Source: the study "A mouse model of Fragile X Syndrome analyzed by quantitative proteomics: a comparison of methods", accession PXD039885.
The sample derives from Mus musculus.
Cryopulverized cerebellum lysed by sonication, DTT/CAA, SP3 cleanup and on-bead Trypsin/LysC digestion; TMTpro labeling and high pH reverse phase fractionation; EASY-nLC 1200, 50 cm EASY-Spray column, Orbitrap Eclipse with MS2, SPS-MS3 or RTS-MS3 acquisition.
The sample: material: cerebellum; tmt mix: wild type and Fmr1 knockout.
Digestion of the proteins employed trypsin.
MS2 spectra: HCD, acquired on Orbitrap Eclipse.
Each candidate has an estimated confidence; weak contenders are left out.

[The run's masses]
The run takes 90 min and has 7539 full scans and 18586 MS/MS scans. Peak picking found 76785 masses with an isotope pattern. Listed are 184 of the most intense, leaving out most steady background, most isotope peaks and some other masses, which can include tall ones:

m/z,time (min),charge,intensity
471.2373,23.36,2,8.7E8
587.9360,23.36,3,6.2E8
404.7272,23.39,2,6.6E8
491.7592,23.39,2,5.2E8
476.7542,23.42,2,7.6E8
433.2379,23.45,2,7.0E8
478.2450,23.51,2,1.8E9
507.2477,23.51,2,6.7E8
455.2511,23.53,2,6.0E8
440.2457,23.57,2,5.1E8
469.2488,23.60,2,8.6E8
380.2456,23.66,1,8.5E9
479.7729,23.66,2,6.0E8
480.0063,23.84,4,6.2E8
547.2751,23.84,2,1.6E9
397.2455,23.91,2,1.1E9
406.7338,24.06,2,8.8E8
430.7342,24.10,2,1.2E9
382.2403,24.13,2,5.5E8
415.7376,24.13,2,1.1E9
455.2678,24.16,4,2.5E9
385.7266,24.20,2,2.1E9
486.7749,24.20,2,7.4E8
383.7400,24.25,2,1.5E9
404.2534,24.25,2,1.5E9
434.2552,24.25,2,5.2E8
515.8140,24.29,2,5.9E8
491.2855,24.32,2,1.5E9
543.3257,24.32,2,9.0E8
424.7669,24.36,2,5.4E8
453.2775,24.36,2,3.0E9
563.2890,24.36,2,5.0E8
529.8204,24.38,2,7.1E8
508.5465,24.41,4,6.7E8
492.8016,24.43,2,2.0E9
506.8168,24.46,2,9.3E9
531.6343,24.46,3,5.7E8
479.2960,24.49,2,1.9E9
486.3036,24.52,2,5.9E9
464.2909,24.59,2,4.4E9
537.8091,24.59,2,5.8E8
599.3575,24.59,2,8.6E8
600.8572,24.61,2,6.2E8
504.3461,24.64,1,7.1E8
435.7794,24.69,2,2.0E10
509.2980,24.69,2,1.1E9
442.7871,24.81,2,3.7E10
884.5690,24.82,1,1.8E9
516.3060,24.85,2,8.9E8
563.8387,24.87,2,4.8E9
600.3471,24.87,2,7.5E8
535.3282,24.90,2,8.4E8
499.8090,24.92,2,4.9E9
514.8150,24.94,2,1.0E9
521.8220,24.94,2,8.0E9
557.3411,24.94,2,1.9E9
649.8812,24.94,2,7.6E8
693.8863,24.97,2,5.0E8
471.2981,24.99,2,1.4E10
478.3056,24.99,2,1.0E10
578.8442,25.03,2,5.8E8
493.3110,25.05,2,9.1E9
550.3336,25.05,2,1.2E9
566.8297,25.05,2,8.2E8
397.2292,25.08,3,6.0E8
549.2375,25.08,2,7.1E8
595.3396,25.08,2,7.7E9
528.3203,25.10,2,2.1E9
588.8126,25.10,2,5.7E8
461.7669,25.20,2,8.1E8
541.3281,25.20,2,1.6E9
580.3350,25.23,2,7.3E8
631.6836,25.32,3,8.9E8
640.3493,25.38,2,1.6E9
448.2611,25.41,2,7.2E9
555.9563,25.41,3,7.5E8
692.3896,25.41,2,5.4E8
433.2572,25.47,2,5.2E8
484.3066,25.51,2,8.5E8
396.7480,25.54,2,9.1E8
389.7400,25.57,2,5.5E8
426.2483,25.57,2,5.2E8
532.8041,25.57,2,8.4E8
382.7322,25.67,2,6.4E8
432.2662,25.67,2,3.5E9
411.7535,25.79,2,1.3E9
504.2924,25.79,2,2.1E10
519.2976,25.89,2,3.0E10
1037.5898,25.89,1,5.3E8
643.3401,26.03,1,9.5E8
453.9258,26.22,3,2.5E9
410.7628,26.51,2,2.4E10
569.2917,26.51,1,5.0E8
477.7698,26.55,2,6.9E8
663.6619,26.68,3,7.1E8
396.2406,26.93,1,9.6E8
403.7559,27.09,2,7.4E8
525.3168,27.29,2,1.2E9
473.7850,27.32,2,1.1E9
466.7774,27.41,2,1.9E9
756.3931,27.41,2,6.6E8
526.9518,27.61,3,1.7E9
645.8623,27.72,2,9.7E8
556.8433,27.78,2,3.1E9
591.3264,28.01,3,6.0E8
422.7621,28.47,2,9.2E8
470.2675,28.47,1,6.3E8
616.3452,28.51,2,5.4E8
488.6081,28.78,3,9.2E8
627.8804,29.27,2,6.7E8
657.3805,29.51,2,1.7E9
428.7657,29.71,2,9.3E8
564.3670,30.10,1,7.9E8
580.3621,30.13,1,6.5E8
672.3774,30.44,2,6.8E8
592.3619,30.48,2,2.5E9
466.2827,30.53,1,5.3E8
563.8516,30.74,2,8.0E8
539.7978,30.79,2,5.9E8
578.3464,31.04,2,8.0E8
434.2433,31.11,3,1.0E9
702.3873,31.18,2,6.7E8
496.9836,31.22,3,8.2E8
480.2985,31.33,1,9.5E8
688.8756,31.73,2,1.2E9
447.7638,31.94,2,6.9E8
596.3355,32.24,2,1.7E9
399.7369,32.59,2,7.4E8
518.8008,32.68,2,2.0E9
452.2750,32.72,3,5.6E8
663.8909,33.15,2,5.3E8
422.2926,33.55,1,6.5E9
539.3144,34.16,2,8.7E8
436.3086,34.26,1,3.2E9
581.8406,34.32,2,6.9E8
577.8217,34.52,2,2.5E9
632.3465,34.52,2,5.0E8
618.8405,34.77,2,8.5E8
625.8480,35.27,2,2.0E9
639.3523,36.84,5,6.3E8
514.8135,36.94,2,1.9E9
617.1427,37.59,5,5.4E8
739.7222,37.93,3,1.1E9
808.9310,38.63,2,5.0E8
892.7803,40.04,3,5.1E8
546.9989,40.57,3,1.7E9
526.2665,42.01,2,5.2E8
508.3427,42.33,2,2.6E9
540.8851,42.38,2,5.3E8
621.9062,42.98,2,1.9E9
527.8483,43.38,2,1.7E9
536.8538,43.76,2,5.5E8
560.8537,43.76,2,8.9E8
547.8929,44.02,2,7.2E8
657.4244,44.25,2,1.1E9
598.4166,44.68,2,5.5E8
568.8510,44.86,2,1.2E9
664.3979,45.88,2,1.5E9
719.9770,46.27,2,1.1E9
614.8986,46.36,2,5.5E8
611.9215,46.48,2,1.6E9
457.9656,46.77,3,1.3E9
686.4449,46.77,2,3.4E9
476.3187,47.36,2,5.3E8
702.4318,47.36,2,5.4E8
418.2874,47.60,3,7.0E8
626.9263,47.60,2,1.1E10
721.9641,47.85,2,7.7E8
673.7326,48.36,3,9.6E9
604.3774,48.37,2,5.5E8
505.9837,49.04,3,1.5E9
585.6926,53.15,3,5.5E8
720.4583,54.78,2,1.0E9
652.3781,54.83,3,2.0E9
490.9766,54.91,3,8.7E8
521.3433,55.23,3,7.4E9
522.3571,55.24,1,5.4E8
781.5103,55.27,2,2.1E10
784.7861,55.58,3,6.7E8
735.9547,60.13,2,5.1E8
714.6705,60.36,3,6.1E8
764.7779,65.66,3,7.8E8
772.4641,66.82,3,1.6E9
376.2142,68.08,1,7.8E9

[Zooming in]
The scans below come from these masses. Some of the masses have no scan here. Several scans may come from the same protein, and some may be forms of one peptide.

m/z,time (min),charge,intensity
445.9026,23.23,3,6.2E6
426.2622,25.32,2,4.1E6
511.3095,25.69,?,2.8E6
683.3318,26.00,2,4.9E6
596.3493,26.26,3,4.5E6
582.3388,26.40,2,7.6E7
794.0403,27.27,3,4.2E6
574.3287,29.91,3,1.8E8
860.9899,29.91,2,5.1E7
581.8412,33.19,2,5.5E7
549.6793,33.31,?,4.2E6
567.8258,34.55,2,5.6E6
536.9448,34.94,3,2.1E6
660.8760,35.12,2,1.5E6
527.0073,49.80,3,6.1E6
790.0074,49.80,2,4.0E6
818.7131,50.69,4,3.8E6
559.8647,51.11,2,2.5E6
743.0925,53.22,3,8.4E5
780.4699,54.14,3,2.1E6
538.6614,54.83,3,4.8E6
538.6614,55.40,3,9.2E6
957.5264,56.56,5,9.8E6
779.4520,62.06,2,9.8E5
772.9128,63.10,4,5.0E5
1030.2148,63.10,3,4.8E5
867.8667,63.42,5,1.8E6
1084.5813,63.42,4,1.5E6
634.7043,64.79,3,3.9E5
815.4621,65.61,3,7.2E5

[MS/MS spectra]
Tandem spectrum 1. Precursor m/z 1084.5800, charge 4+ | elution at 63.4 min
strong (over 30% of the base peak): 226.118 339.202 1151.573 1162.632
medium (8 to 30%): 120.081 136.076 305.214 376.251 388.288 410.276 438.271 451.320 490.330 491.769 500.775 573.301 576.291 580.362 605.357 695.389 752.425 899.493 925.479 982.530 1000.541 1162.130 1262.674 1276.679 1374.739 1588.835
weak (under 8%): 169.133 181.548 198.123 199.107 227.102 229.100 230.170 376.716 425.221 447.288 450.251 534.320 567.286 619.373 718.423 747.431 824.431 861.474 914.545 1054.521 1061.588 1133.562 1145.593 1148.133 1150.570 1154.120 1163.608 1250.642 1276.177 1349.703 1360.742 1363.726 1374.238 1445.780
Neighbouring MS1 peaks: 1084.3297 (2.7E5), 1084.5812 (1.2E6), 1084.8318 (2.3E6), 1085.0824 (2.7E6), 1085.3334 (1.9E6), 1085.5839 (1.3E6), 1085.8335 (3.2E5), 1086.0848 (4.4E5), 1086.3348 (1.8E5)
Marked peaks:
451.32  y1 +K(+304.21)
580.36  y2 +E
695.39  y3 +D
824.43  y4 +E
925.48  y5 +T
1054.52  y6 +E
1151.57  y7 +P
576.29  y7^2
1250.64  y8 +V
1363.73  y9 +L
1588.84  y11 +PQ
376.25  b1 +(+304.21)-A
447.29  b2 +A
534.32  b3 +S
605.36  b4 +A
752.43  b5 +F
899.49  b6 +F
1000.54  b7 +T
1163.61  b8 +Y
1262.67  b9 +V
1349.70  b10 +S
1162.13  b16^2
1276.18  b18^2 +PM
1374.24  b20^2 +PV
1133.56  y7-18
567.29  y7-18^2
982.53  b7-18
1145.59  b8-18
1445.78  precursor^3
198.12  internal PQ-28
199.11  internal PE-28
226.12  internal PQ
227.10  internal PE
229.10  internal PM
339.20  internal PQL
425.22  internal PMPV
438.27  internal VPQL
490.33  internal GK(+304.21)
619.37  internal EGK(+304.21)
718.42  internal GK(+304.21)PM
747.43  internal QEGK(+304.21)
120.08  imm F
136.08  imm Y
305.21  intact tag
1162.63  b16^2 M+1
1276.68  b18^2 M+1
1374.74  b20^2 M+1
Sequences that fit:
#1 (+304.21)-AASAFFTYVSLNQEGK(+304.21)PMPVPQLVPETEDEK(+304.21): 99%
Protein: Cytosolic acyl coenzyme A thioester hydrolase (Acot7, Q91V12)

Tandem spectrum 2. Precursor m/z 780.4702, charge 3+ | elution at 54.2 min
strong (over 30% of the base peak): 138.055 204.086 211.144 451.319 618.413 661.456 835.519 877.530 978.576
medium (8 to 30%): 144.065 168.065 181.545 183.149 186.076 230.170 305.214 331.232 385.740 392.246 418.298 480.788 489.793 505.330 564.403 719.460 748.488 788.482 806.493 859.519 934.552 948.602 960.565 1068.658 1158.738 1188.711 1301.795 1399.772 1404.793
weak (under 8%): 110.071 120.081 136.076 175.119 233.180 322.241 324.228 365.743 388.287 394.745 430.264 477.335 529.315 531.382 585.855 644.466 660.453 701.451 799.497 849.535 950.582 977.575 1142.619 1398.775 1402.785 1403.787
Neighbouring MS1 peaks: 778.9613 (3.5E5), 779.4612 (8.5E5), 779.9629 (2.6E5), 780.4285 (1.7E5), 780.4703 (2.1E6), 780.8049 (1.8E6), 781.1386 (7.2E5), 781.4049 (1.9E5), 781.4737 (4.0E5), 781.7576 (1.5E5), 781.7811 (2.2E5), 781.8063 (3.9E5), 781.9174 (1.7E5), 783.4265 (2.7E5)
Marked peaks:
451.32  y1 +K(+304.21)
564.40  y2 +L
661.46  y3 +P
331.23  y3^2
748.49  y4 +S
835.52  y5 +S
948.60  y6 +I
1158.74  y8 +PL
392.25  b1 +(+304.21)-S
505.33  b2 +I
618.41  b3 +I
719.46  b4 +T
806.49  b5 +S
877.53  b6 +A
978.58  b7 +T
1188.71  b9 +PL
1301.80  b10 +I
365.74  y4-18^2
701.45  b4-18
788.48  b5-18
859.52  b6-18
960.57  b7-18
477.34  a2
849.54  a6
950.58  a7
138.06  ox HexNAc fragment
144.07  ox HexNAc fragment
168.07  ox HexNAc-2H2O
186.08  ox HexNAc-H2O
204.09  ox HexNAc
1068.66  Y0^2
183.15  internal PL-28
211.14  internal PL
324.23  internal PLI
305.21  intact tag
Sequences that fit:
#1 (+304.21)-SIITSATPLISSPLK(+304.21), carrying O-linked sugar of composition HexNAc1 (+203.079 Da) at an undetermined site: 90%
Protein: 480-kDa ankyrinG (Ank3, W6PPR4)

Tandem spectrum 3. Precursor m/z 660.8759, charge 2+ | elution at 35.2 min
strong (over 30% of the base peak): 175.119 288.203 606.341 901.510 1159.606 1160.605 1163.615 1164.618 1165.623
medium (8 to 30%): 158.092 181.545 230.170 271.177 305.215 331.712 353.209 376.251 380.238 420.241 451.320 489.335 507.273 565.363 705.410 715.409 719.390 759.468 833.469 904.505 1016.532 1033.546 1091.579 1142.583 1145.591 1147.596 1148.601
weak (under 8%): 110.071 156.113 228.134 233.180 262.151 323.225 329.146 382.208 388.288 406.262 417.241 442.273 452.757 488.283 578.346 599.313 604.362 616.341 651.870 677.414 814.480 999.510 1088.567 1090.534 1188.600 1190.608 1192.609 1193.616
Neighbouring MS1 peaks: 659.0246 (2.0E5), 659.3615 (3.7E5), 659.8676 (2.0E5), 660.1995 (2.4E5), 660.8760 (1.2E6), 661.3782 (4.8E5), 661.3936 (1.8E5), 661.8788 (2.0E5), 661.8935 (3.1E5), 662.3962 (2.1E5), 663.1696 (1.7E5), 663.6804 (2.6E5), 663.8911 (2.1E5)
Marked peaks:
175.12  y1 +R
288.20  y2 +L
417.24  y3 +E
488.28  y4 +A
616.34  y5 +Q
715.41  y6 +V
814.48  y7 +V
901.51  y8 +S
420.24  b1 +(+304.21)-D
507.27  b2 +S
606.34  b3 +V
705.41  b4 +V
833.47  b5 +Q
904.51  b6 +A
1033.55  b7 +E
158.09  y1-17
271.18  y2-17
599.31  y5-17
578.35  a3
677.41  a4
651.87  precursor-18^2
329.15  internal QAE
305.22  intact tag
Sequences that fit:
#1 (+304.21)-DSVVQAELR: 99%
Protein: Leucine-rich repeat-containing protein 14 (Lrrc14, Q8VC16)

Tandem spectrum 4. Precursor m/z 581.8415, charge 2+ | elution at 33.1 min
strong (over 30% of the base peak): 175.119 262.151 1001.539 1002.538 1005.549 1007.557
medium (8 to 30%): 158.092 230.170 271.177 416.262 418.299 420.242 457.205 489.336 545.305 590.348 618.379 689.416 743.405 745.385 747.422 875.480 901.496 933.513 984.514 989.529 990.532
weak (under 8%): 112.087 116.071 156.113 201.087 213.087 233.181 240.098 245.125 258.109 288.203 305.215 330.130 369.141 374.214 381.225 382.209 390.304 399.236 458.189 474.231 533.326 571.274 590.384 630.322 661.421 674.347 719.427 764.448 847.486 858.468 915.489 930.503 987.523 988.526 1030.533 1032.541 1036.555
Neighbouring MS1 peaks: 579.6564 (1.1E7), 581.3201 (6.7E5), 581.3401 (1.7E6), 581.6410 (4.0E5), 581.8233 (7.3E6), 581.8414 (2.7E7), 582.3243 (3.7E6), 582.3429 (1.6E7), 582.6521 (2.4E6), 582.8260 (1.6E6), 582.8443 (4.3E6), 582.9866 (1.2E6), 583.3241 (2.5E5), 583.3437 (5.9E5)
Marked peaks:
175.12  y1 +R
288.20  y2 +L
416.26  y3 +Q
545.31  y4 +E
674.35  y5 +E
745.39  y6 +A
418.30  b1 +(+304.21)-L
489.34  b2 +A
618.38  b3 +E
747.42  b4 +E
875.48  b5 +Q
158.09  y1-17
271.18  y2-17
399.24  y3-17
390.30  a1
590.38  a3
719.43  a4
847.49  a5
330.13  internal AEE
458.19  internal AEEQ
112.09  imm R-17
305.22  intact tag
Sequences that fit:
#1 (+304.21)-LAEEQLR: 99%
Protein: Pre-mRNA-splicing factor ATP-dependent RNA helicase PRP16 (Dhx38, Q80X98)

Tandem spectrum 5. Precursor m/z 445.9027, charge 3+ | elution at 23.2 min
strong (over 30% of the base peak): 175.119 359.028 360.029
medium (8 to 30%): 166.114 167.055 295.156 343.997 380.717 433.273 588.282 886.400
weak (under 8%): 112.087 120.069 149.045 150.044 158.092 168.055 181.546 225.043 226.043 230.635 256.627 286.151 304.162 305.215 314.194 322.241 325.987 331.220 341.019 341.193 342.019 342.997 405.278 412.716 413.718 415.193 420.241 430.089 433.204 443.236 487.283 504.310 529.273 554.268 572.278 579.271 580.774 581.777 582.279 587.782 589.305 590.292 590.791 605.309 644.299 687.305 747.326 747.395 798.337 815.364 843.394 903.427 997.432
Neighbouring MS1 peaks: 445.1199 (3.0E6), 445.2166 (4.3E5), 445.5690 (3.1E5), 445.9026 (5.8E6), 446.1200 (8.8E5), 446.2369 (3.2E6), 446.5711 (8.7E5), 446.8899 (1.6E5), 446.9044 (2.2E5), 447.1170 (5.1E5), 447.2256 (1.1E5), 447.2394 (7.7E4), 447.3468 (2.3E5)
Marked peaks:
175.12  y1 +R
331.22  y2 +R
166.11  y2^2
230.64  y3^2 +E
589.31  y4 +E
295.16  y4^2
903.43  y7 +AQD
433.27  b1 +(+304.21)-Q
504.31  b2 +A
747.40  b4 +QD
158.09  y1-17
314.19  y2-17
443.24  y3-17
572.28  y4-17
286.15  y4-18^2
687.31  y5-17
815.36  y6-17
886.40  y7-17
487.28  b2-17
405.28  a1
415.19  internal EER
112.09  imm R-17
305.22  intact tag
Sequences that fit:
#1 (+304.21)-QAQDEERR: 99%
Protein: Arf-GAP with SH3 domain, ANK repeat and PH domain-containing protein 2 (Asap2, Q7SIG6)

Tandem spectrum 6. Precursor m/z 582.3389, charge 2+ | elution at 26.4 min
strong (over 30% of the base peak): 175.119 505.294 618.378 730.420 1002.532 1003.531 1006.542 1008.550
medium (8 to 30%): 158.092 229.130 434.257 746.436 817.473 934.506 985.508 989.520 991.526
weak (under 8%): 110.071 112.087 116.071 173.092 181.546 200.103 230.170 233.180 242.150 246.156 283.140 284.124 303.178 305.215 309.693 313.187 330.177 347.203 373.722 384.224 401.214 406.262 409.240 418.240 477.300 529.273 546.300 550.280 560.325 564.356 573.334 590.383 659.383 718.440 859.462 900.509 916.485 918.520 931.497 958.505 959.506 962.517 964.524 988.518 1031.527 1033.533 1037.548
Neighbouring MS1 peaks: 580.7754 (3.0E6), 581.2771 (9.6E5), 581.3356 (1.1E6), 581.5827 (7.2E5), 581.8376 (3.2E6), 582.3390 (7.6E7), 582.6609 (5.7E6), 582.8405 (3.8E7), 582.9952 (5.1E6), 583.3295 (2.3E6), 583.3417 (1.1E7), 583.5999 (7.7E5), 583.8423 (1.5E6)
Marked peaks:
175.12  y1 +R
246.16  y2 +A
347.20  y3 +T
418.24  y4 +A
546.30  y5 +Q
659.38  y6 +I
730.42  y7 +A
434.26  b1 +(+304.21)-E
505.29  b2 +A
618.38  b3 +I
746.44  b4 +Q
817.47  b5 +A
918.52  b6 +T
158.09  y1-17
229.13  y2-17
330.18  y3-17
401.21  y4-17
529.27  y5-17
900.51  b6-18
406.26  a1
477.30  a2
590.38  a3
718.44  a4
573.33  precursor-18^2
313.19  internal AIQ
384.22  internal AIQA
112.09  imm R-17
305.22  intact tag
Sequences that fit:
#1 (+304.21)-EAIQATAR: 99%
Protein: Aspartyl aminopeptidase (Dnpep, Q9Z2W0)

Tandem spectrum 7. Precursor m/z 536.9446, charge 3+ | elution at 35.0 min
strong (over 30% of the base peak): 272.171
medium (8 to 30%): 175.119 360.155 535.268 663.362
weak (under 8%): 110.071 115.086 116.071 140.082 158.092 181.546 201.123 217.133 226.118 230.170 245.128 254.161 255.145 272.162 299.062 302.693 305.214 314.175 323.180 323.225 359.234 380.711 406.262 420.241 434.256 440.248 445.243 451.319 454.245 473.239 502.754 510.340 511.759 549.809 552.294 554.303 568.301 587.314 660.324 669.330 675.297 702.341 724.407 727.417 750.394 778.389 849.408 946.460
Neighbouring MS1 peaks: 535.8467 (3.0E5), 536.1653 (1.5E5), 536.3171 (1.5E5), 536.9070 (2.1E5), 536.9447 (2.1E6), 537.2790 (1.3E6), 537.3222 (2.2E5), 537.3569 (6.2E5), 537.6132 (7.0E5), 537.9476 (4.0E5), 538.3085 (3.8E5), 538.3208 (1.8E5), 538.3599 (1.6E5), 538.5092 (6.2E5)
Marked peaks:
175.12  y1 +R
272.17  y2 +P
587.31  y5 +LSD
702.34  y6 +D
849.41  y7 +F
946.46  y8 +P
663.36  b3 +DDK(+304.21)
380.71  b4^2 +P
454.25  b5^2 +F
511.76  b6^2 +D
568.30  b7^2 +L
669.33  b9^2 +SD
158.09  y1-17
254.16  y2-18
255.15  y2-17
323.18  b3-18^2
445.24  b5-18^2
502.75  b6-18^2
660.32  b9-18^2
201.12  internal LS
217.13  internal PF-28
245.13  internal PF
360.16  internal PFD
473.24  internal PFDL
675.30  internal PFDLSD
305.21  intact tag
Sequences that fit:
#1 DDK(+304.21)PFDLSDPR: 99%
Protein: Neural cell adhesion molecule L1-like protein (Chl1, P70232)

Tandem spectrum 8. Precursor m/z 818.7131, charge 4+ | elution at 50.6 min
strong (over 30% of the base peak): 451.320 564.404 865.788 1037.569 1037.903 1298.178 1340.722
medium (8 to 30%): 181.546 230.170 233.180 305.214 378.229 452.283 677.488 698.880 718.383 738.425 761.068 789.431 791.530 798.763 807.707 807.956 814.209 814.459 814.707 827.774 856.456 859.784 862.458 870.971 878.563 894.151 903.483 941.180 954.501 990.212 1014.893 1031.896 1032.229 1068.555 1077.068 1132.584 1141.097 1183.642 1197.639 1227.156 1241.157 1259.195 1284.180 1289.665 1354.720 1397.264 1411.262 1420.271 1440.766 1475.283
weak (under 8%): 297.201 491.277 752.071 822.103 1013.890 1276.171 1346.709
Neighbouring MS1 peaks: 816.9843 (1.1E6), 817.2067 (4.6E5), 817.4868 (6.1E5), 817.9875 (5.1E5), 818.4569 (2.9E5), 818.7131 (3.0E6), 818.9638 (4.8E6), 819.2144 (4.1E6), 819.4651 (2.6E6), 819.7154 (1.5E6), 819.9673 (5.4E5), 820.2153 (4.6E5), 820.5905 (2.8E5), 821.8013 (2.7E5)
Marked peaks:
451.32  y1 +K(+304.21)
564.40  y2 +I
677.49  y3 +L
791.53  y4 +N
878.56  y5 +S
1259.20  y20^2
452.28  b1 +(+304.21)-F
378.23  b3^2 +FR
491.28  b5^2 +PE
698.88  b9^2
870.97  b12^2 +STR
1077.07  b16^2
718.38  b16^3
1141.10  b17^2 +Q
761.07  b17^3
1197.64  b18^2 +L
798.76  b18^3
1241.16  b19^2 +S
827.77  b19^3
1298.18  b20^2 +N
865.79  b20^3
1354.72  b21^2 +L
903.48  b21^3
1411.26  b22^2 +I
941.18  b22^3
738.43  b3-17
862.46  b12-17^2
954.50  b14-17^2
1068.56  b16-17^2
1132.58  b17-17^2
1289.67  b20-17^2
814.21  precursor-18^4
814.46  precursor-17^4
305.21  intact tag
814.71  precursor-17^4 M+1
Sequences that fit:
#1 (+304.21)-FFRPENTTVSTRPSVEQLSNLIK(+304.21): 99%
Protein: Trafficking protein particle complex 8 (Trappc8, A0A286YCX6)

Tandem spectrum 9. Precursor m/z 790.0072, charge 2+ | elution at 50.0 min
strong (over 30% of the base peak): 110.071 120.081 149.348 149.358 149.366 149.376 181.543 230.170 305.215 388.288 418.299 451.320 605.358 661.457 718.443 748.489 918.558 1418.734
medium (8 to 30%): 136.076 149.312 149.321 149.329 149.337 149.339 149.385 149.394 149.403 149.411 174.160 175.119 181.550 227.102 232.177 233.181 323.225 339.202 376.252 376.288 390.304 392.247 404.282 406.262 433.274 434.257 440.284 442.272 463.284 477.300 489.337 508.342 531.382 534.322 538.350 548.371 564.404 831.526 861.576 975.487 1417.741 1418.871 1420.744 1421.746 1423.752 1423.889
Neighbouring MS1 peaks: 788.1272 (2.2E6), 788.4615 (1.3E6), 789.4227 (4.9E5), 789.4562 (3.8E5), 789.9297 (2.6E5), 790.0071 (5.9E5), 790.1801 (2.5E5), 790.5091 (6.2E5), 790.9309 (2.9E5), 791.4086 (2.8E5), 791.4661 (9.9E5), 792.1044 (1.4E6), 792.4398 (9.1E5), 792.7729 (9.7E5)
Marked peaks:
451.32  y1 +K(+304.21)
564.40  y2 +I
661.46  y3 +P
748.49  y4 +S
861.58  y5 +L
392.25  b1 +(+304.21)-S
463.28  b2 +A
534.32  b3 +A
605.36  b4 +A
718.44  b5 +L
831.53  b6 +L
918.56  b7 +S
305.22  intact tag
Sequences that fit:
#1 (+304.21)-SAAALLSPIK(+304.21): 99%
Protein: 480-kDa ankyrinG (Ank3, W6PPR4)

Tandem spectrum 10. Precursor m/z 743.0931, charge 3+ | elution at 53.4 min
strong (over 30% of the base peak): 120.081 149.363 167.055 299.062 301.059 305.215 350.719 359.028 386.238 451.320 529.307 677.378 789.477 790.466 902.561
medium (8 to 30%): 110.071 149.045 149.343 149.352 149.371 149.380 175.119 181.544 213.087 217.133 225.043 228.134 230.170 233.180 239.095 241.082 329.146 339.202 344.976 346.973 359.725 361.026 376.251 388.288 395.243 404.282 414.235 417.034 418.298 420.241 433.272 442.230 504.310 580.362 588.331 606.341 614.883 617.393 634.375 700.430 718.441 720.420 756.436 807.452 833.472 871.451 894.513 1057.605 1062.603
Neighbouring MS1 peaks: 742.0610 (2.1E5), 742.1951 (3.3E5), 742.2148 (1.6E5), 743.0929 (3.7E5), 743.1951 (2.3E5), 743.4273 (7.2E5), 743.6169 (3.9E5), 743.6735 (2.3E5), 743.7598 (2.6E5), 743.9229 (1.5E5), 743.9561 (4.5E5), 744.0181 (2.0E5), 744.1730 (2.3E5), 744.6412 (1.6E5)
Marked peaks:
451.32  y1 +K(+304.21)
580.36  y2 +E
871.45  y5 +SGM(+15.99)
433.27  b1 +(+304.21)-Q
504.31  b2 +A
617.39  b3 +I
718.44  b4 +T
789.48  b5 +A
902.56  b6 +L
720.42  y4-64
807.45  y5-64
700.43  b4-18
305.22  intact tag
Sequences that fit:
#1 (+304.21)-QAITALLNVQSGM(+15.99)EK(+304.21): 99%
Protein: Son of sevenless homolog 1 (Sos1, Q62245)

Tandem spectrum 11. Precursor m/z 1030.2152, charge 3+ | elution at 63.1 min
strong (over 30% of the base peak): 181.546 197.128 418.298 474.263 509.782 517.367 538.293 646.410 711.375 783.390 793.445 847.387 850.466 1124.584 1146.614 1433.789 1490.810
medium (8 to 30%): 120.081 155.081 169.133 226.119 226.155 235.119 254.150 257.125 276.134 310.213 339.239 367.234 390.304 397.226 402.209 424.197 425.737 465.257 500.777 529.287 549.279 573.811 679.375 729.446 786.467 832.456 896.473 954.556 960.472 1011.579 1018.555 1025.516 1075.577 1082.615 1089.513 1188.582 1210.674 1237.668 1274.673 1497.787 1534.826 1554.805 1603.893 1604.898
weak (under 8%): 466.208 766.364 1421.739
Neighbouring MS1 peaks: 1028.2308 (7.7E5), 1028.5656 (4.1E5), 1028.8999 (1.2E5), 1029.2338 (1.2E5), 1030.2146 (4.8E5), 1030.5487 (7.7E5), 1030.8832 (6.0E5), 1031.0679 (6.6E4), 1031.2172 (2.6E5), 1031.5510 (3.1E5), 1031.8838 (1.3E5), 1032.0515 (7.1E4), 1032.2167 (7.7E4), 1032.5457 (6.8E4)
Marked peaks:
466.21  y4
847.39  y7 +PHF
424.20  y7^2
960.47  y8 +I
1089.51  y9 +E
1188.58  y10 +V
1497.79  y13 +PVI
1554.81  y14 +G
418.30  b1 +(+304.21)-L
517.37  b2 +V
646.41  b3 +E
793.45  b4 +M(+15.99)
850.47  b5 +G
1018.56  b7 +PA
1075.58  b8 +G
1146.61  b9 +A
1274.67  b10 +Q
1421.74  b11 +F
1534.83  b12 +L
402.21  y4-64
549.28  y5-64
783.39  y7-64
896.47  y8-64
1025.52  y9-64
1124.58  y10-64
1237.67  y11-64
1433.79  y13-64
1490.81  y14-64
1603.89  y15-64
729.45  b4-64
786.47  b5-64
832.46  b5-18
954.56  b7-64
1011.58  b8-64
1082.62  b9-64
1210.67  b10-64
390.30  a1
226.12  internal GPA
254.15  internal GPV
257.13  internal GAQ
310.21  internal PVI
367.23  internal LGPV
120.08  imm F
1604.90  y15-64 M+1
Sequences that fit:
#1 (+304.21)-LVEM(+15.99)GPAGAQFLGPVIVEIPHFGSM(+15.99)R: 99%
Protein: 480-kDa ankyrinG (Ank3, W6PPR4)

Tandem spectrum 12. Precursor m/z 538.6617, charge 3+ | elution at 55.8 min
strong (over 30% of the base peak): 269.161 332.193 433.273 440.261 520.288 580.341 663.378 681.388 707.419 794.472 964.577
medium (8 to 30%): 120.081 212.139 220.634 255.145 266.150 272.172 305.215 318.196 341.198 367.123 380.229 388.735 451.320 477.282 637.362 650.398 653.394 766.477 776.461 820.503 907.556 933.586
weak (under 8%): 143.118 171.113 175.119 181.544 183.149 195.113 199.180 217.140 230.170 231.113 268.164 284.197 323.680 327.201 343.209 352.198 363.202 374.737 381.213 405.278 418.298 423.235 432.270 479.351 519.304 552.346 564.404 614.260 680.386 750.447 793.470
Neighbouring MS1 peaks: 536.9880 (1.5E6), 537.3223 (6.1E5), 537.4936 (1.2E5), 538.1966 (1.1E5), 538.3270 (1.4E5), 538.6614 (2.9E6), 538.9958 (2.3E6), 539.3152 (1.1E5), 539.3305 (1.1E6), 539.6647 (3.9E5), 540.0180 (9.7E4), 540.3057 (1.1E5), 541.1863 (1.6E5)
Marked peaks:
175.12  y1 +R
272.17  y2 +P
343.21  y3 +A
440.26  y4 +P
220.63  y4^2
269.16  y5^2 +P
650.40  y6 +I
707.42  y7 +G
820.50  y8 +I
933.59  y9 +L
433.27  b1 +(+304.21)-Q
580.34  b2 +F
681.39  b3 +T
794.47  b4 +L
907.56  b5 +I
964.58  b6 +G
255.15  y2-17
423.24  y4-17
520.29  y5-17
663.38  b3-18
776.46  b4-18
405.28  a1
552.35  a2
653.39  a3
766.48  a4
143.12  internal IG-28
171.11  internal IG
195.11  internal PP
266.15  internal PPA
268.16  internal GIP
284.20  internal LIG
363.20  internal PPAP
120.08  imm F
305.22  intact tag
Sequences that fit:
#1 (+304.21)-QFTLIGIPPAPR: 99%
Protein: Stress-70 protein, mitochondrial (Hspa9, P38647)

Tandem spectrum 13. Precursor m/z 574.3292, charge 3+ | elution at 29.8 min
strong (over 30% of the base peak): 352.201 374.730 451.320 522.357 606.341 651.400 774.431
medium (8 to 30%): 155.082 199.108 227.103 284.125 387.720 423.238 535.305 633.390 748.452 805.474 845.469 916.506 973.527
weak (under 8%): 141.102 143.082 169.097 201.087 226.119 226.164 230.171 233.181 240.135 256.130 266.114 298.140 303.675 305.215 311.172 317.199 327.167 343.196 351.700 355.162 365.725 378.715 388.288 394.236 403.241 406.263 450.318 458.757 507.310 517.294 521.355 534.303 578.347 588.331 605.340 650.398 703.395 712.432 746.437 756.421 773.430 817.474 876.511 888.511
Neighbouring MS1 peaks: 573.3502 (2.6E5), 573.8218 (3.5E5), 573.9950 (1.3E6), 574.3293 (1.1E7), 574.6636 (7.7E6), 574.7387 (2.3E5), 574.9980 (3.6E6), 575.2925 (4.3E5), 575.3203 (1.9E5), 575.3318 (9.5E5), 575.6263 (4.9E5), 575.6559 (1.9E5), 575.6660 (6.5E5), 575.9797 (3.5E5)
Marked peaks:
451.32  y1 +K(+304.21)
226.16  y1^2
522.36  y2 +A
651.40  y3 +E
748.45  y4 +P
374.73  y4^2
805.47  y5 +G
403.24  y5^2
876.51  y6 +A
406.26  b1 +(+304.21)-T
535.31  b2 +E
606.34  b3 +A
703.40  b4 +P
774.43  b5 +A
845.47  b6 +A
916.51  b7 +A
973.53  b8 +G
633.39  y3-18
317.20  y3-18^2
365.73  y4-18^2
394.24  y5-18^2
517.29  b2-18
588.33  b3-18
756.42  b5-18
507.31  a2
578.35  a3
746.44  a5
817.47  a6
888.51  a7
141.10  internal AP-28
143.08  internal AA
155.08  internal GP
169.10  internal AP
199.11  internal PE-28
201.09  internal EA
226.12  internal AGP
227.10  internal PE
240.14  internal APA
266.11  internal GPE-18
284.13  internal GPE
298.14  internal EAP
311.17  internal APAA
355.16  internal AGPE
305.22  intact tag
Sequences that fit:
#1 (+304.21)-TEAPAAAGPEAK(+304.21): 99%
Protein: Brain acid soluble protein 1 (Basp1, Q91XV3)

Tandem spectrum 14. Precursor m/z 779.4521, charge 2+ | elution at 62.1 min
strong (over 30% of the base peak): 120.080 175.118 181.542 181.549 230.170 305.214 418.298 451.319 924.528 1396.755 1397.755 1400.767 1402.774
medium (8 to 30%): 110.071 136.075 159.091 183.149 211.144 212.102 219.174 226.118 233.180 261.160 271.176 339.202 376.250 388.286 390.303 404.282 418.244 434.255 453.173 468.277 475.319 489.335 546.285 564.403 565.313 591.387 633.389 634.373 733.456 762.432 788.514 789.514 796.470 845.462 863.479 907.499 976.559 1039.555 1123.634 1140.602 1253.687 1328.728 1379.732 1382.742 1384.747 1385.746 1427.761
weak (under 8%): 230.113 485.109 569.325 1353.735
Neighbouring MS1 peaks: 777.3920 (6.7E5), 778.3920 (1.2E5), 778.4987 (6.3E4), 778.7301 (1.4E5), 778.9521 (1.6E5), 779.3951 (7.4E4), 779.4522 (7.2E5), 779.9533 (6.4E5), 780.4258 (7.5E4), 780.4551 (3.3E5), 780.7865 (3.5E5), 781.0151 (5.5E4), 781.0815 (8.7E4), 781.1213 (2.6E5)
Marked peaks:
175.12  y1 +R
796.47  y6
924.53  y7 +Q
1039.56  y8 +D
1140.60  y9 +T
418.30  b1 +(+304.21)-L
634.37  b3 +TD
762.43  b4 +Q
863.48  b5 +T
976.56  b6 +L
1123.63  b7 +F
271.18  y2-17
418.24  y3-17
565.31  y4-17
907.50  y7-17
845.46  b5-18
390.30  a1
120.08  imm F
305.21  intact tag
Sequences that fit:
#1 (+304.21)-LTDQTLFFLR: 99%
Protein: Lysine-specific demethylase 2A (Kdm2a, P59997)

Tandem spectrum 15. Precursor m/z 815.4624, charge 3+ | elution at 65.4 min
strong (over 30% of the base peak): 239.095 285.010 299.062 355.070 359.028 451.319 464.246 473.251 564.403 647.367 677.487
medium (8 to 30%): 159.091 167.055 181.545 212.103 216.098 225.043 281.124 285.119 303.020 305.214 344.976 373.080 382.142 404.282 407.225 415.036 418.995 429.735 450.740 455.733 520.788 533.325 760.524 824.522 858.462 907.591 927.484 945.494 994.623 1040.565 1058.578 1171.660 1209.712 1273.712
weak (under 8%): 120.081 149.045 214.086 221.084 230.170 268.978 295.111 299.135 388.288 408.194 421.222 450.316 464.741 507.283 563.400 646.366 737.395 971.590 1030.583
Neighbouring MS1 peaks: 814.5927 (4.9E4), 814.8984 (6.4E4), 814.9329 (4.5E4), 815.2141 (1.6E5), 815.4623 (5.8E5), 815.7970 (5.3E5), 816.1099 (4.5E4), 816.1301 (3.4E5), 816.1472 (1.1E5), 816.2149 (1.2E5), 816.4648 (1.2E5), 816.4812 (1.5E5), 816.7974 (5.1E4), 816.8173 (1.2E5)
Marked peaks:
451.32  y1 +K(+304.21)
564.40  y2 +L
677.49  y3 +L
824.52  y4 +M(+15.99)
971.59  y5 +F
1273.71  y8 +SQS
404.28  b1 +(+304.21)-V
533.33  b2 +E
647.37  b3 +N
858.46  b5 +PN
945.49  b6 +S
1058.58  b7 +L
1171.66  b8 +I
760.52  y4-64
907.59  y5-64
994.62  y6-64
1209.71  y8-64
927.48  b6-18
1040.57  b7-18
1030.58  a7
281.12  internal PNS-18
299.14  internal PNS
382.14  internal SFM(+15.99)
408.19  internal FM(+15.99)L
120.08  imm F
305.21  intact tag
Sequences that fit:
#1 (+304.21)-VENPNSLISQSFM(+15.99)LLK(+304.21): 99%
Protein: 480-kDa ankyrinG (Ank3, W6PPR4)

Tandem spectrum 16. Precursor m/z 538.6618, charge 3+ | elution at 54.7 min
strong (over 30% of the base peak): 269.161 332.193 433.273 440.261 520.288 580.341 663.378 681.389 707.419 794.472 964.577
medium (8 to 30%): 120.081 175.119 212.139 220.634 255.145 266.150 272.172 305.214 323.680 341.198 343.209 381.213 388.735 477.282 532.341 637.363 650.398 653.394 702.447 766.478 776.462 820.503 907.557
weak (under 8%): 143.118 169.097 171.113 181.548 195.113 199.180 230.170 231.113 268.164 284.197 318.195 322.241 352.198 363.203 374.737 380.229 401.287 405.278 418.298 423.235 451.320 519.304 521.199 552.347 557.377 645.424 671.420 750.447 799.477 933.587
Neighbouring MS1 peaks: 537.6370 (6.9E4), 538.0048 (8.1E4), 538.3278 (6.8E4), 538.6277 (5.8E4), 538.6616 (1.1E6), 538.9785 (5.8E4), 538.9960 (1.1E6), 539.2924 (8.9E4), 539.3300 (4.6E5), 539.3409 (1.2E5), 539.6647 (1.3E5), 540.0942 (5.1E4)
Same precursor as scan 12. The peaks in common include scan 12's y3, y4, y4^2, y5^2, y6, y7, y8 and y9.
Marked peaks:
175.12  y1 +R
272.17  y2 +P
343.21  y3 +A
440.26  y4 +P
220.63  y4^2
269.16  y5^2 +P
650.40  y6 +I
707.42  y7 +G
820.50  y8 +I
933.59  y9 +L
433.27  b1 +(+304.21)-Q
580.34  b2 +F
681.39  b3 +T
794.47  b4 +L
907.56  b5 +I
964.58  b6 +G
255.15  y2-17
423.24  y4-17
520.29  y5-17
663.38  b3-18
776.46  b4-18
405.28  a1
552.35  a2
653.39  a3
766.48  a4
143.12  internal IG-28
169.10  internal PA
171.11  internal IG
195.11  internal PP
266.15  internal PPA
268.16  internal GIP
284.20  internal LIG
363.20  internal PPAP
120.08  imm F
305.21  intact tag
Sequences that fit:
#1 (+304.21)-QFTLIGIPPAPR: 99%
Protein: Stress-70 protein, mitochondrial (Hspa9, P38647)

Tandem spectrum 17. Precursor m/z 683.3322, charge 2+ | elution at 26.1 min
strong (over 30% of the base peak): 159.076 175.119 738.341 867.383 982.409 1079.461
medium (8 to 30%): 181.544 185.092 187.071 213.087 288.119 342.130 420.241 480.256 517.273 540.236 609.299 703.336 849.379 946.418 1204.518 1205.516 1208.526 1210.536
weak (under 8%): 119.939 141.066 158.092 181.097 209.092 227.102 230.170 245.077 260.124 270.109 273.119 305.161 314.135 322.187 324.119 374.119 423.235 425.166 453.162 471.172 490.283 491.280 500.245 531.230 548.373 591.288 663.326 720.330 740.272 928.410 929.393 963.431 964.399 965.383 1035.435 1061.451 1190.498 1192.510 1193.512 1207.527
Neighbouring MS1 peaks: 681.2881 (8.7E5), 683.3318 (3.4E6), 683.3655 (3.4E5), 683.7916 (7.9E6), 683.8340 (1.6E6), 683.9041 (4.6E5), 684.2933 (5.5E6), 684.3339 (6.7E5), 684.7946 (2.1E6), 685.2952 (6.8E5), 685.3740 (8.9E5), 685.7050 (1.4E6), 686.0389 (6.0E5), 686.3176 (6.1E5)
Marked peaks:
175.12  y1 +R
517.27  y4 +NLD
703.34  y6 +AD
946.42  y8 +QD
420.24  b1 +(+304.21)-D
663.33  b3 +QD
963.43  b6 +ADN
158.09  y1-17
273.12  y2-17
500.25  y4-17
928.41  y8-18
929.39  y8-17
Sequences that fit:
#1 (+304.21)-DQDADNLDR: 99%
Protein: Catenin alpha-3 (Ctnna3, Q65CL1)

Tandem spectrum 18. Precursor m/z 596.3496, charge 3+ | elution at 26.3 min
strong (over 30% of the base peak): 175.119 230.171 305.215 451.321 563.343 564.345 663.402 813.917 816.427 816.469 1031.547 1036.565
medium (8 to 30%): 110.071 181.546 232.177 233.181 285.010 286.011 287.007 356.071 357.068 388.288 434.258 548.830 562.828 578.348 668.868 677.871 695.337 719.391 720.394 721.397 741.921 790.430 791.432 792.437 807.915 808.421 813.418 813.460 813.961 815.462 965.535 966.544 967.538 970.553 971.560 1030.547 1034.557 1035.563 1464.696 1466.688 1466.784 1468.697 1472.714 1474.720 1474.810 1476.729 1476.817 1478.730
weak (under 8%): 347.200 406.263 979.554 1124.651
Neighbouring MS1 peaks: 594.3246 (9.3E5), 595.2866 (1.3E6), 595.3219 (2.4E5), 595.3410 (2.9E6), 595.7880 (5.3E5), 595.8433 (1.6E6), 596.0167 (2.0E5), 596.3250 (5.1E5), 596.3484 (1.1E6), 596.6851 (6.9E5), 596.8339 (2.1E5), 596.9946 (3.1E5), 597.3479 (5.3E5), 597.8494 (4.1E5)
Marked peaks:
451.32  y1 +K(+304.21)
663.40  y3 +PD
1124.65  b4
562.83  b4^2
668.87  b6^2 +PD
305.22  intact tag
Sequences that fit:
#1 (+304.21)-K(+304.21)EEEPDK(+304.21): 90%
Protein: Pre-mRNA-splicing factor ATP-dependent RNA helicase PRP16 (Dhx38, Q80X98)

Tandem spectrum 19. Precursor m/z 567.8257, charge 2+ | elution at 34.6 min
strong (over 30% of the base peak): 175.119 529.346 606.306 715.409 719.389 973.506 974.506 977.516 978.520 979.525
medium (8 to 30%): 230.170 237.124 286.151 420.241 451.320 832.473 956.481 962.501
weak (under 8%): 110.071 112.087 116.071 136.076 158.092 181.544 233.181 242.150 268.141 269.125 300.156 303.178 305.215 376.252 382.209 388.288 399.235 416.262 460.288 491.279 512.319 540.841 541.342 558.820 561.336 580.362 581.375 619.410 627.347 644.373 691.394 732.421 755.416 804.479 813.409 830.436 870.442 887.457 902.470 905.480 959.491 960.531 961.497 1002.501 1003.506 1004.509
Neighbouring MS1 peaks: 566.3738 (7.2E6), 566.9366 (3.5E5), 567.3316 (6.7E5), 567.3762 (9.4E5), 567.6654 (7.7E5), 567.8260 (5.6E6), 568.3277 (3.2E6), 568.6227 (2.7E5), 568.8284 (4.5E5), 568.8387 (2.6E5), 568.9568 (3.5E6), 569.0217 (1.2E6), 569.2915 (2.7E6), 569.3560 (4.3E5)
Marked peaks:
175.12  y1 +R
303.18  y2 +Q
416.26  y3 +L
529.35  y4 +L
644.37  y5 +D
715.41  y6 +A
420.24  b1 +(+304.21)-D
491.28  b2 +A
606.31  b3 +D
719.39  b4 +L
832.47  b5 +L
960.53  b6 +Q
158.09  y1-17
286.15  y2-17
399.24  y3-17
512.32  y4-17
627.35  y5-17
691.39  a4
804.48  a5
558.82  precursor-18^2
242.15  internal LQ
300.16  internal ADL
112.09  imm R-17
305.22  intact tag
Sequences that fit:
#1 (+304.21)-DADLLQR: 99%
Protein: Son of sevenless homolog 1 (Sos1, Q62245)

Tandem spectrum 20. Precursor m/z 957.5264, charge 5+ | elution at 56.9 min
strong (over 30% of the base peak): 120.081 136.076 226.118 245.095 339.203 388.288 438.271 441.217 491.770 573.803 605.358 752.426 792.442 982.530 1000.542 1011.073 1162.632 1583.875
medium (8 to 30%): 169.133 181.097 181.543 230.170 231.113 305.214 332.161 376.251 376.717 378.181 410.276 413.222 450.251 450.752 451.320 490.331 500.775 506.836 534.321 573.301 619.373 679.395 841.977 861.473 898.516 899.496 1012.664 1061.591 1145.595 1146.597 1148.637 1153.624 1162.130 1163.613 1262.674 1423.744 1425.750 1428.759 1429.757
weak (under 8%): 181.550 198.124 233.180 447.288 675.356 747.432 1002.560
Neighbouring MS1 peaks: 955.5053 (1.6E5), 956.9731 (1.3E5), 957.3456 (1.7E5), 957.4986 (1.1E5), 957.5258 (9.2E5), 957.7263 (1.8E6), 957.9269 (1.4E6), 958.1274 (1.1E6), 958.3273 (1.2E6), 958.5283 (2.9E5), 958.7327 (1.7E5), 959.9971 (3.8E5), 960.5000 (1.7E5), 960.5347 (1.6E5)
Relative to scan 1, the neutral mass is about 448.30 Da heavier. The peaks in common include that scan's b4, b5, b6, b7, b8, b9, b16^2 and y1.
Marked peaks:
451.32  y1 +K(+304.21)
1012.66  y3 +EK(+304.21)
506.84  y3^2
679.40  y6^2 +TED
1583.88  y8 +PE
792.44  y8^2
841.98  y9^2 +V
898.52  y10^2 +L
1011.07  y12^2 +PQ
376.25  b1 +(+304.21)-A
447.29  b2 +A
534.32  b3 +S
605.36  b4 +A
752.43  b5 +F
899.50  b6 +F
1000.54  b7 +T
1163.61  b8 +Y
1262.67  b9 +V
1162.13  b16^2
1002.56  y12-17^2
982.53  b7-18
1145.60  b8-18
1153.62  b16-17^2
198.12  internal PQ-28
226.12  internal PQ
245.10  internal PM(+15.99)
339.20  internal PQL
438.27  internal VPQL
441.22  internal PM(+15.99)PV
490.33  internal GK(+304.21)
619.37  internal EGK(+304.21)
747.43  internal QEGK(+304.21)
120.08  imm F
136.08  imm Y
305.21  intact tag
1146.60  b8-18 M+1
1162.63  b16^2 M+1
Sequences that fit:
#1 (+304.21)-AASAFFTYVSLNQEGK(+304.21)PM(+15.99)PVPQLVPETEDEK(+304.21)K(+304.21): 99%
Protein: Cytosolic acyl coenzyme A thioester hydrolase (Acot7, Q91V12)

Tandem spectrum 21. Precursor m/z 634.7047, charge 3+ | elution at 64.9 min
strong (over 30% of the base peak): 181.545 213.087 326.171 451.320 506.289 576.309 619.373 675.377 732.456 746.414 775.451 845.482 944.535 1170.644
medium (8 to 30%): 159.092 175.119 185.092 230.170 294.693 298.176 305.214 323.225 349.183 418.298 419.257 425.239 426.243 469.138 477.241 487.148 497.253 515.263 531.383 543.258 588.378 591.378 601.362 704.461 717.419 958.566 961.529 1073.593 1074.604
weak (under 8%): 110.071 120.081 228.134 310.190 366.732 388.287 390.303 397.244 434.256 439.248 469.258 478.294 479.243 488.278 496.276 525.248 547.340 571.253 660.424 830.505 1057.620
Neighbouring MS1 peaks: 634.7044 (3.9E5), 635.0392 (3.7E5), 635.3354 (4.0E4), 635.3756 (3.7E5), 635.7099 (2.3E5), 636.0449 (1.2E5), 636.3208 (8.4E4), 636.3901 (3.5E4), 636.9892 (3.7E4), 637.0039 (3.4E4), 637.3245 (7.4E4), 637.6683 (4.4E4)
Marked peaks:
175.12  y1 +R
349.18  y3 +SS
477.24  y4 +Q
576.31  y5 +V
675.38  y6 +V
746.41  y7 +A
845.48  y8 +V
958.57  y9 +I
1073.59  y10 +D
1170.64  y11 +P
419.26  b1 +(+304.21)-N
506.29  b2 +S
619.37  b3 +L
732.46  b4 +L
944.54  b6 +PD
1057.62  b7 +I
488.28  b2-18
601.36  b3-18
478.29  a2
591.38  a3
704.46  a4
185.09  internal PD-28
213.09  internal PD
228.13  internal VQ
326.17  internal LPD
425.24  internal PDIV
496.28  internal PDIVA
305.21  intact tag
1074.60  y10 M+1
Sequences that fit:
#1 (+304.21)-NSLLPDIVAVVQSSR: 99%
Protein: Cancer-related nucleoside-triphosphatase homolog (Ntpcr, Q9CQA9)

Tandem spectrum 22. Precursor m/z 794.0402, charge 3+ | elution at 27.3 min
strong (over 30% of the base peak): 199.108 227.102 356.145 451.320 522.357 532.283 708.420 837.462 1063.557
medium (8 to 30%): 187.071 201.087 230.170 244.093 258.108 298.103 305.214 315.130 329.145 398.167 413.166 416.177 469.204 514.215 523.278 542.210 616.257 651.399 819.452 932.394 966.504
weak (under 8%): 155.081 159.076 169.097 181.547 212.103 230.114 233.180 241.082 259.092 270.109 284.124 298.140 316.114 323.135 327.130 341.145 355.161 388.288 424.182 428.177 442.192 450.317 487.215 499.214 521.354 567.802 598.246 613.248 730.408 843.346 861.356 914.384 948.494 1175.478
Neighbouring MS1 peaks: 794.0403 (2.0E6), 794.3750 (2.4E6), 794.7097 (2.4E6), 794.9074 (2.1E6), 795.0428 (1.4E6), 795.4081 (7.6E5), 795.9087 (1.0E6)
Marked peaks:
451.32  y1 +K(+304.21)
522.36  y2 +A
651.40  y3 +E
708.42  y4 +G
837.46  y5 +E
966.50  y6 +E
1063.56  y7 +P
532.28  y7^2
567.80  y8^2 +A
258.11  b3 +AGE
329.15  b4 +A
416.18  b5 +S
487.22  b6 +A
616.26  b7 +E
861.36  b10 +STG
932.39  b11 +A
1175.48  b14 +ADG
819.45  y5-18
948.49  y6-18
523.28  y7-18^2
398.17  b5-18
469.20  b6-18
598.25  b7-18
843.35  b10-18
914.38  b11-18
230.11  a3
159.08  internal AS
169.10  internal AP
187.07  internal GE
199.11  internal PE-28
201.09  internal EA
227.10  internal PE
241.08  internal EE-18
244.09  internal ADG
259.09  internal EE
298.10  internal EEG-18
298.14  internal APE
315.13  internal GAAD
316.11  internal EEG
356.15  internal PEE
413.17  internal PEEG
542.21  internal PEEGE
613.25  internal PEEGEA
305.21  intact tag
Sequences that fit:
#1 AGEASAESTGAADGAAPEEGEAK(+304.21): 99%
Protein: Brain acid soluble protein 1 (Basp1, Q91XV3)

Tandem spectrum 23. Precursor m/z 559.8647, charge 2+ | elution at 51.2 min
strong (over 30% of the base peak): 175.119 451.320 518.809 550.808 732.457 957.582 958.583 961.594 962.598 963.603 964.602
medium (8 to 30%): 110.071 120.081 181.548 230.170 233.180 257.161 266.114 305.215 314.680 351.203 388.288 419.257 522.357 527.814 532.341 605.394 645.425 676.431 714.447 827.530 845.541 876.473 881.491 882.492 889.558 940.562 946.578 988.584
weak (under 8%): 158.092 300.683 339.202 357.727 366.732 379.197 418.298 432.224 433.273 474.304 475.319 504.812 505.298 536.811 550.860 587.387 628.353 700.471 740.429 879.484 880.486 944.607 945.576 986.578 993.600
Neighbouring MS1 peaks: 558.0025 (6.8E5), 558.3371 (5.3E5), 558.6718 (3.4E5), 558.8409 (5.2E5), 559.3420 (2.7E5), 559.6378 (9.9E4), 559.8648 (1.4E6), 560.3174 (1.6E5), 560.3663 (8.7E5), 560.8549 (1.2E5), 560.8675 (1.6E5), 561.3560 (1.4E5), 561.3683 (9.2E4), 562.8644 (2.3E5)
Marked peaks:
175.12  y1 +R
474.30  y4 +SLV
587.39  y5 +L
700.47  y6 +I
419.26  b1 +(+304.21)-N
532.34  b2 +I
645.43  b3 +L
732.46  b4 +S
845.54  b5 +L
944.61  b6 +V
158.09  y1-17
257.16  y2-17
714.45  b4-18
827.53  b5-18
550.86  precursor-18^2
305.22  intact tag
Sequences that fit:
#1 (+304.21)-NILSLVR: 40%
#2 (+304.21)-NILSVLR: 35%
#3 anything else: 25%
The order of two neighbouring residues is in doubt.

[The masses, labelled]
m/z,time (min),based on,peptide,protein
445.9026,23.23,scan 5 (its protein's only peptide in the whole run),(+304.21)-QAQDEERR,Asap2 (rests on one peptide)
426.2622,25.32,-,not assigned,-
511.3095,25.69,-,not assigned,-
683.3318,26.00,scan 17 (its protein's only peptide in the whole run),(+304.21)-DQDADNLDR,Ctnna3 (rests on one peptide)
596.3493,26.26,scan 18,(+304.21)-K(+304.21)EEEPDK(+304.21),Dhx38
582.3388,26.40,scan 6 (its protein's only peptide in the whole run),(+304.21)-EAIQATAR,Dnpep (rests on one peptide)
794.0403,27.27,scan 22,AGEASAESTGAADGAAPEEGEAK(+304.21),Basp1
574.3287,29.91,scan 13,(+304.21)-TEAPAAAGPEAK(+304.21),Basp1
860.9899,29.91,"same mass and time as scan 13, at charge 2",(+304.21)-TEAPAAAGPEAK(+304.21),Basp1
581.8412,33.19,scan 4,(+304.21)-LAEEQLR,Dhx38
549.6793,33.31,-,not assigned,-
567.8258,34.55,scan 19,(+304.21)-DADLLQR,Sos1
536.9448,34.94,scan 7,DDK(+304.21)PFDLSDPR,Chl1
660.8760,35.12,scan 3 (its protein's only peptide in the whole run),(+304.21)-DSVVQAELR,Lrrc14 (rests on one peptide)
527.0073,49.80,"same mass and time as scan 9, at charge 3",(+304.21)-SAAALLSPIK(+304.21),Ank3
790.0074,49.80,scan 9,(+304.21)-SAAALLSPIK(+304.21),Ank3
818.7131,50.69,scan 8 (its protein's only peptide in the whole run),(+304.21)-FFRPENTTVSTRPSVEQLSNLIK(+304.21),Trappc8 (rests on one peptide)
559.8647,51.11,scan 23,(+304.21)-NILSLVR (only a guess),-
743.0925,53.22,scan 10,(+304.21)-QAITALLNVQSGM(+15.99)EK(+304.21),Sos1
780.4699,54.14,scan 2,(+304.21)-SIITSATPLISSPLK(+304.21) with O-linked sugar of composition HexNAc1 (+203.079 Da) (unlocalised),Ank3
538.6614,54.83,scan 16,(+304.21)-QFTLIGIPPAPR,Hspa9
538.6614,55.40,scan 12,(+304.21)-QFTLIGIPPAPR,Hspa9
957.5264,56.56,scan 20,(+304.21)-AASAFFTYVSLNQEGK(+304.21)PM(+15.99)PVPQLVPETEDEK(+304.21)K(+304.21),Acot7
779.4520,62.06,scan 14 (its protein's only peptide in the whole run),(+304.21)-LTDQTLFFLR,Kdm2a (rests on one peptide)
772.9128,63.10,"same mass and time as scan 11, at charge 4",(+304.21)-LVEM(+15.99)GPAGAQFLGPVIVEIPHFGSM(+15.99)R,Ank3
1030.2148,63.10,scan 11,(+304.21)-LVEM(+15.99)GPAGAQFLGPVIVEIPHFGSM(+15.99)R,Ank3
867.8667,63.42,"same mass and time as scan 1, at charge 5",(+304.21)-AASAFFTYVSLNQEGK(+304.21)PMPVPQLVPETEDEK(+304.21),Acot7
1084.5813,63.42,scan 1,(+304.21)-AASAFFTYVSLNQEGK(+304.21)PMPVPQLVPETEDEK(+304.21),Acot7
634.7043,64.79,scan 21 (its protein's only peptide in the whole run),(+304.21)-NSLLPDIVAVVQSSR,Ntpcr (rests on one peptide)
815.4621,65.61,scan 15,(+304.21)-VENPNSLISQSFM(+15.99)LLK(+304.21),Ank3

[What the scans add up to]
- Scans 1 and 20: 2 peptides of Cytosolic acyl coenzyme A thioester hydrolase (Acot7, Q91V12). These scans cover residues 326-357 of its 381 residues.
- Scans 2, 9, 11 and 15: 4 peptides of 480-kDa ankyrinG (Ank3, W6PPR4). These scans cover residues 1046-1071, 1661-1675, 1847-1856 and 4079-4094 of its 4332 residues.
- Scans 4 and 18: 2 peptides of Pre-mRNA-splicing factor ATP-dependent RNA helicase PRP16 (Dhx38, Q80X98). These scans cover residues 484-490 and 1179-1185 of its 1228 residues.
- Scans 10 and 19: 2 peptides of Son of sevenless homolog 1 (Sos1, Q62245). These scans cover residues 375-389 and 707-713 of its 1319 residues.
- Scans 13 and 22: 2 peptides of Brain acid soluble protein 1 (Basp1, Q91XV3). These scans cover residues 124-146 and 148-159 of its 226 residues.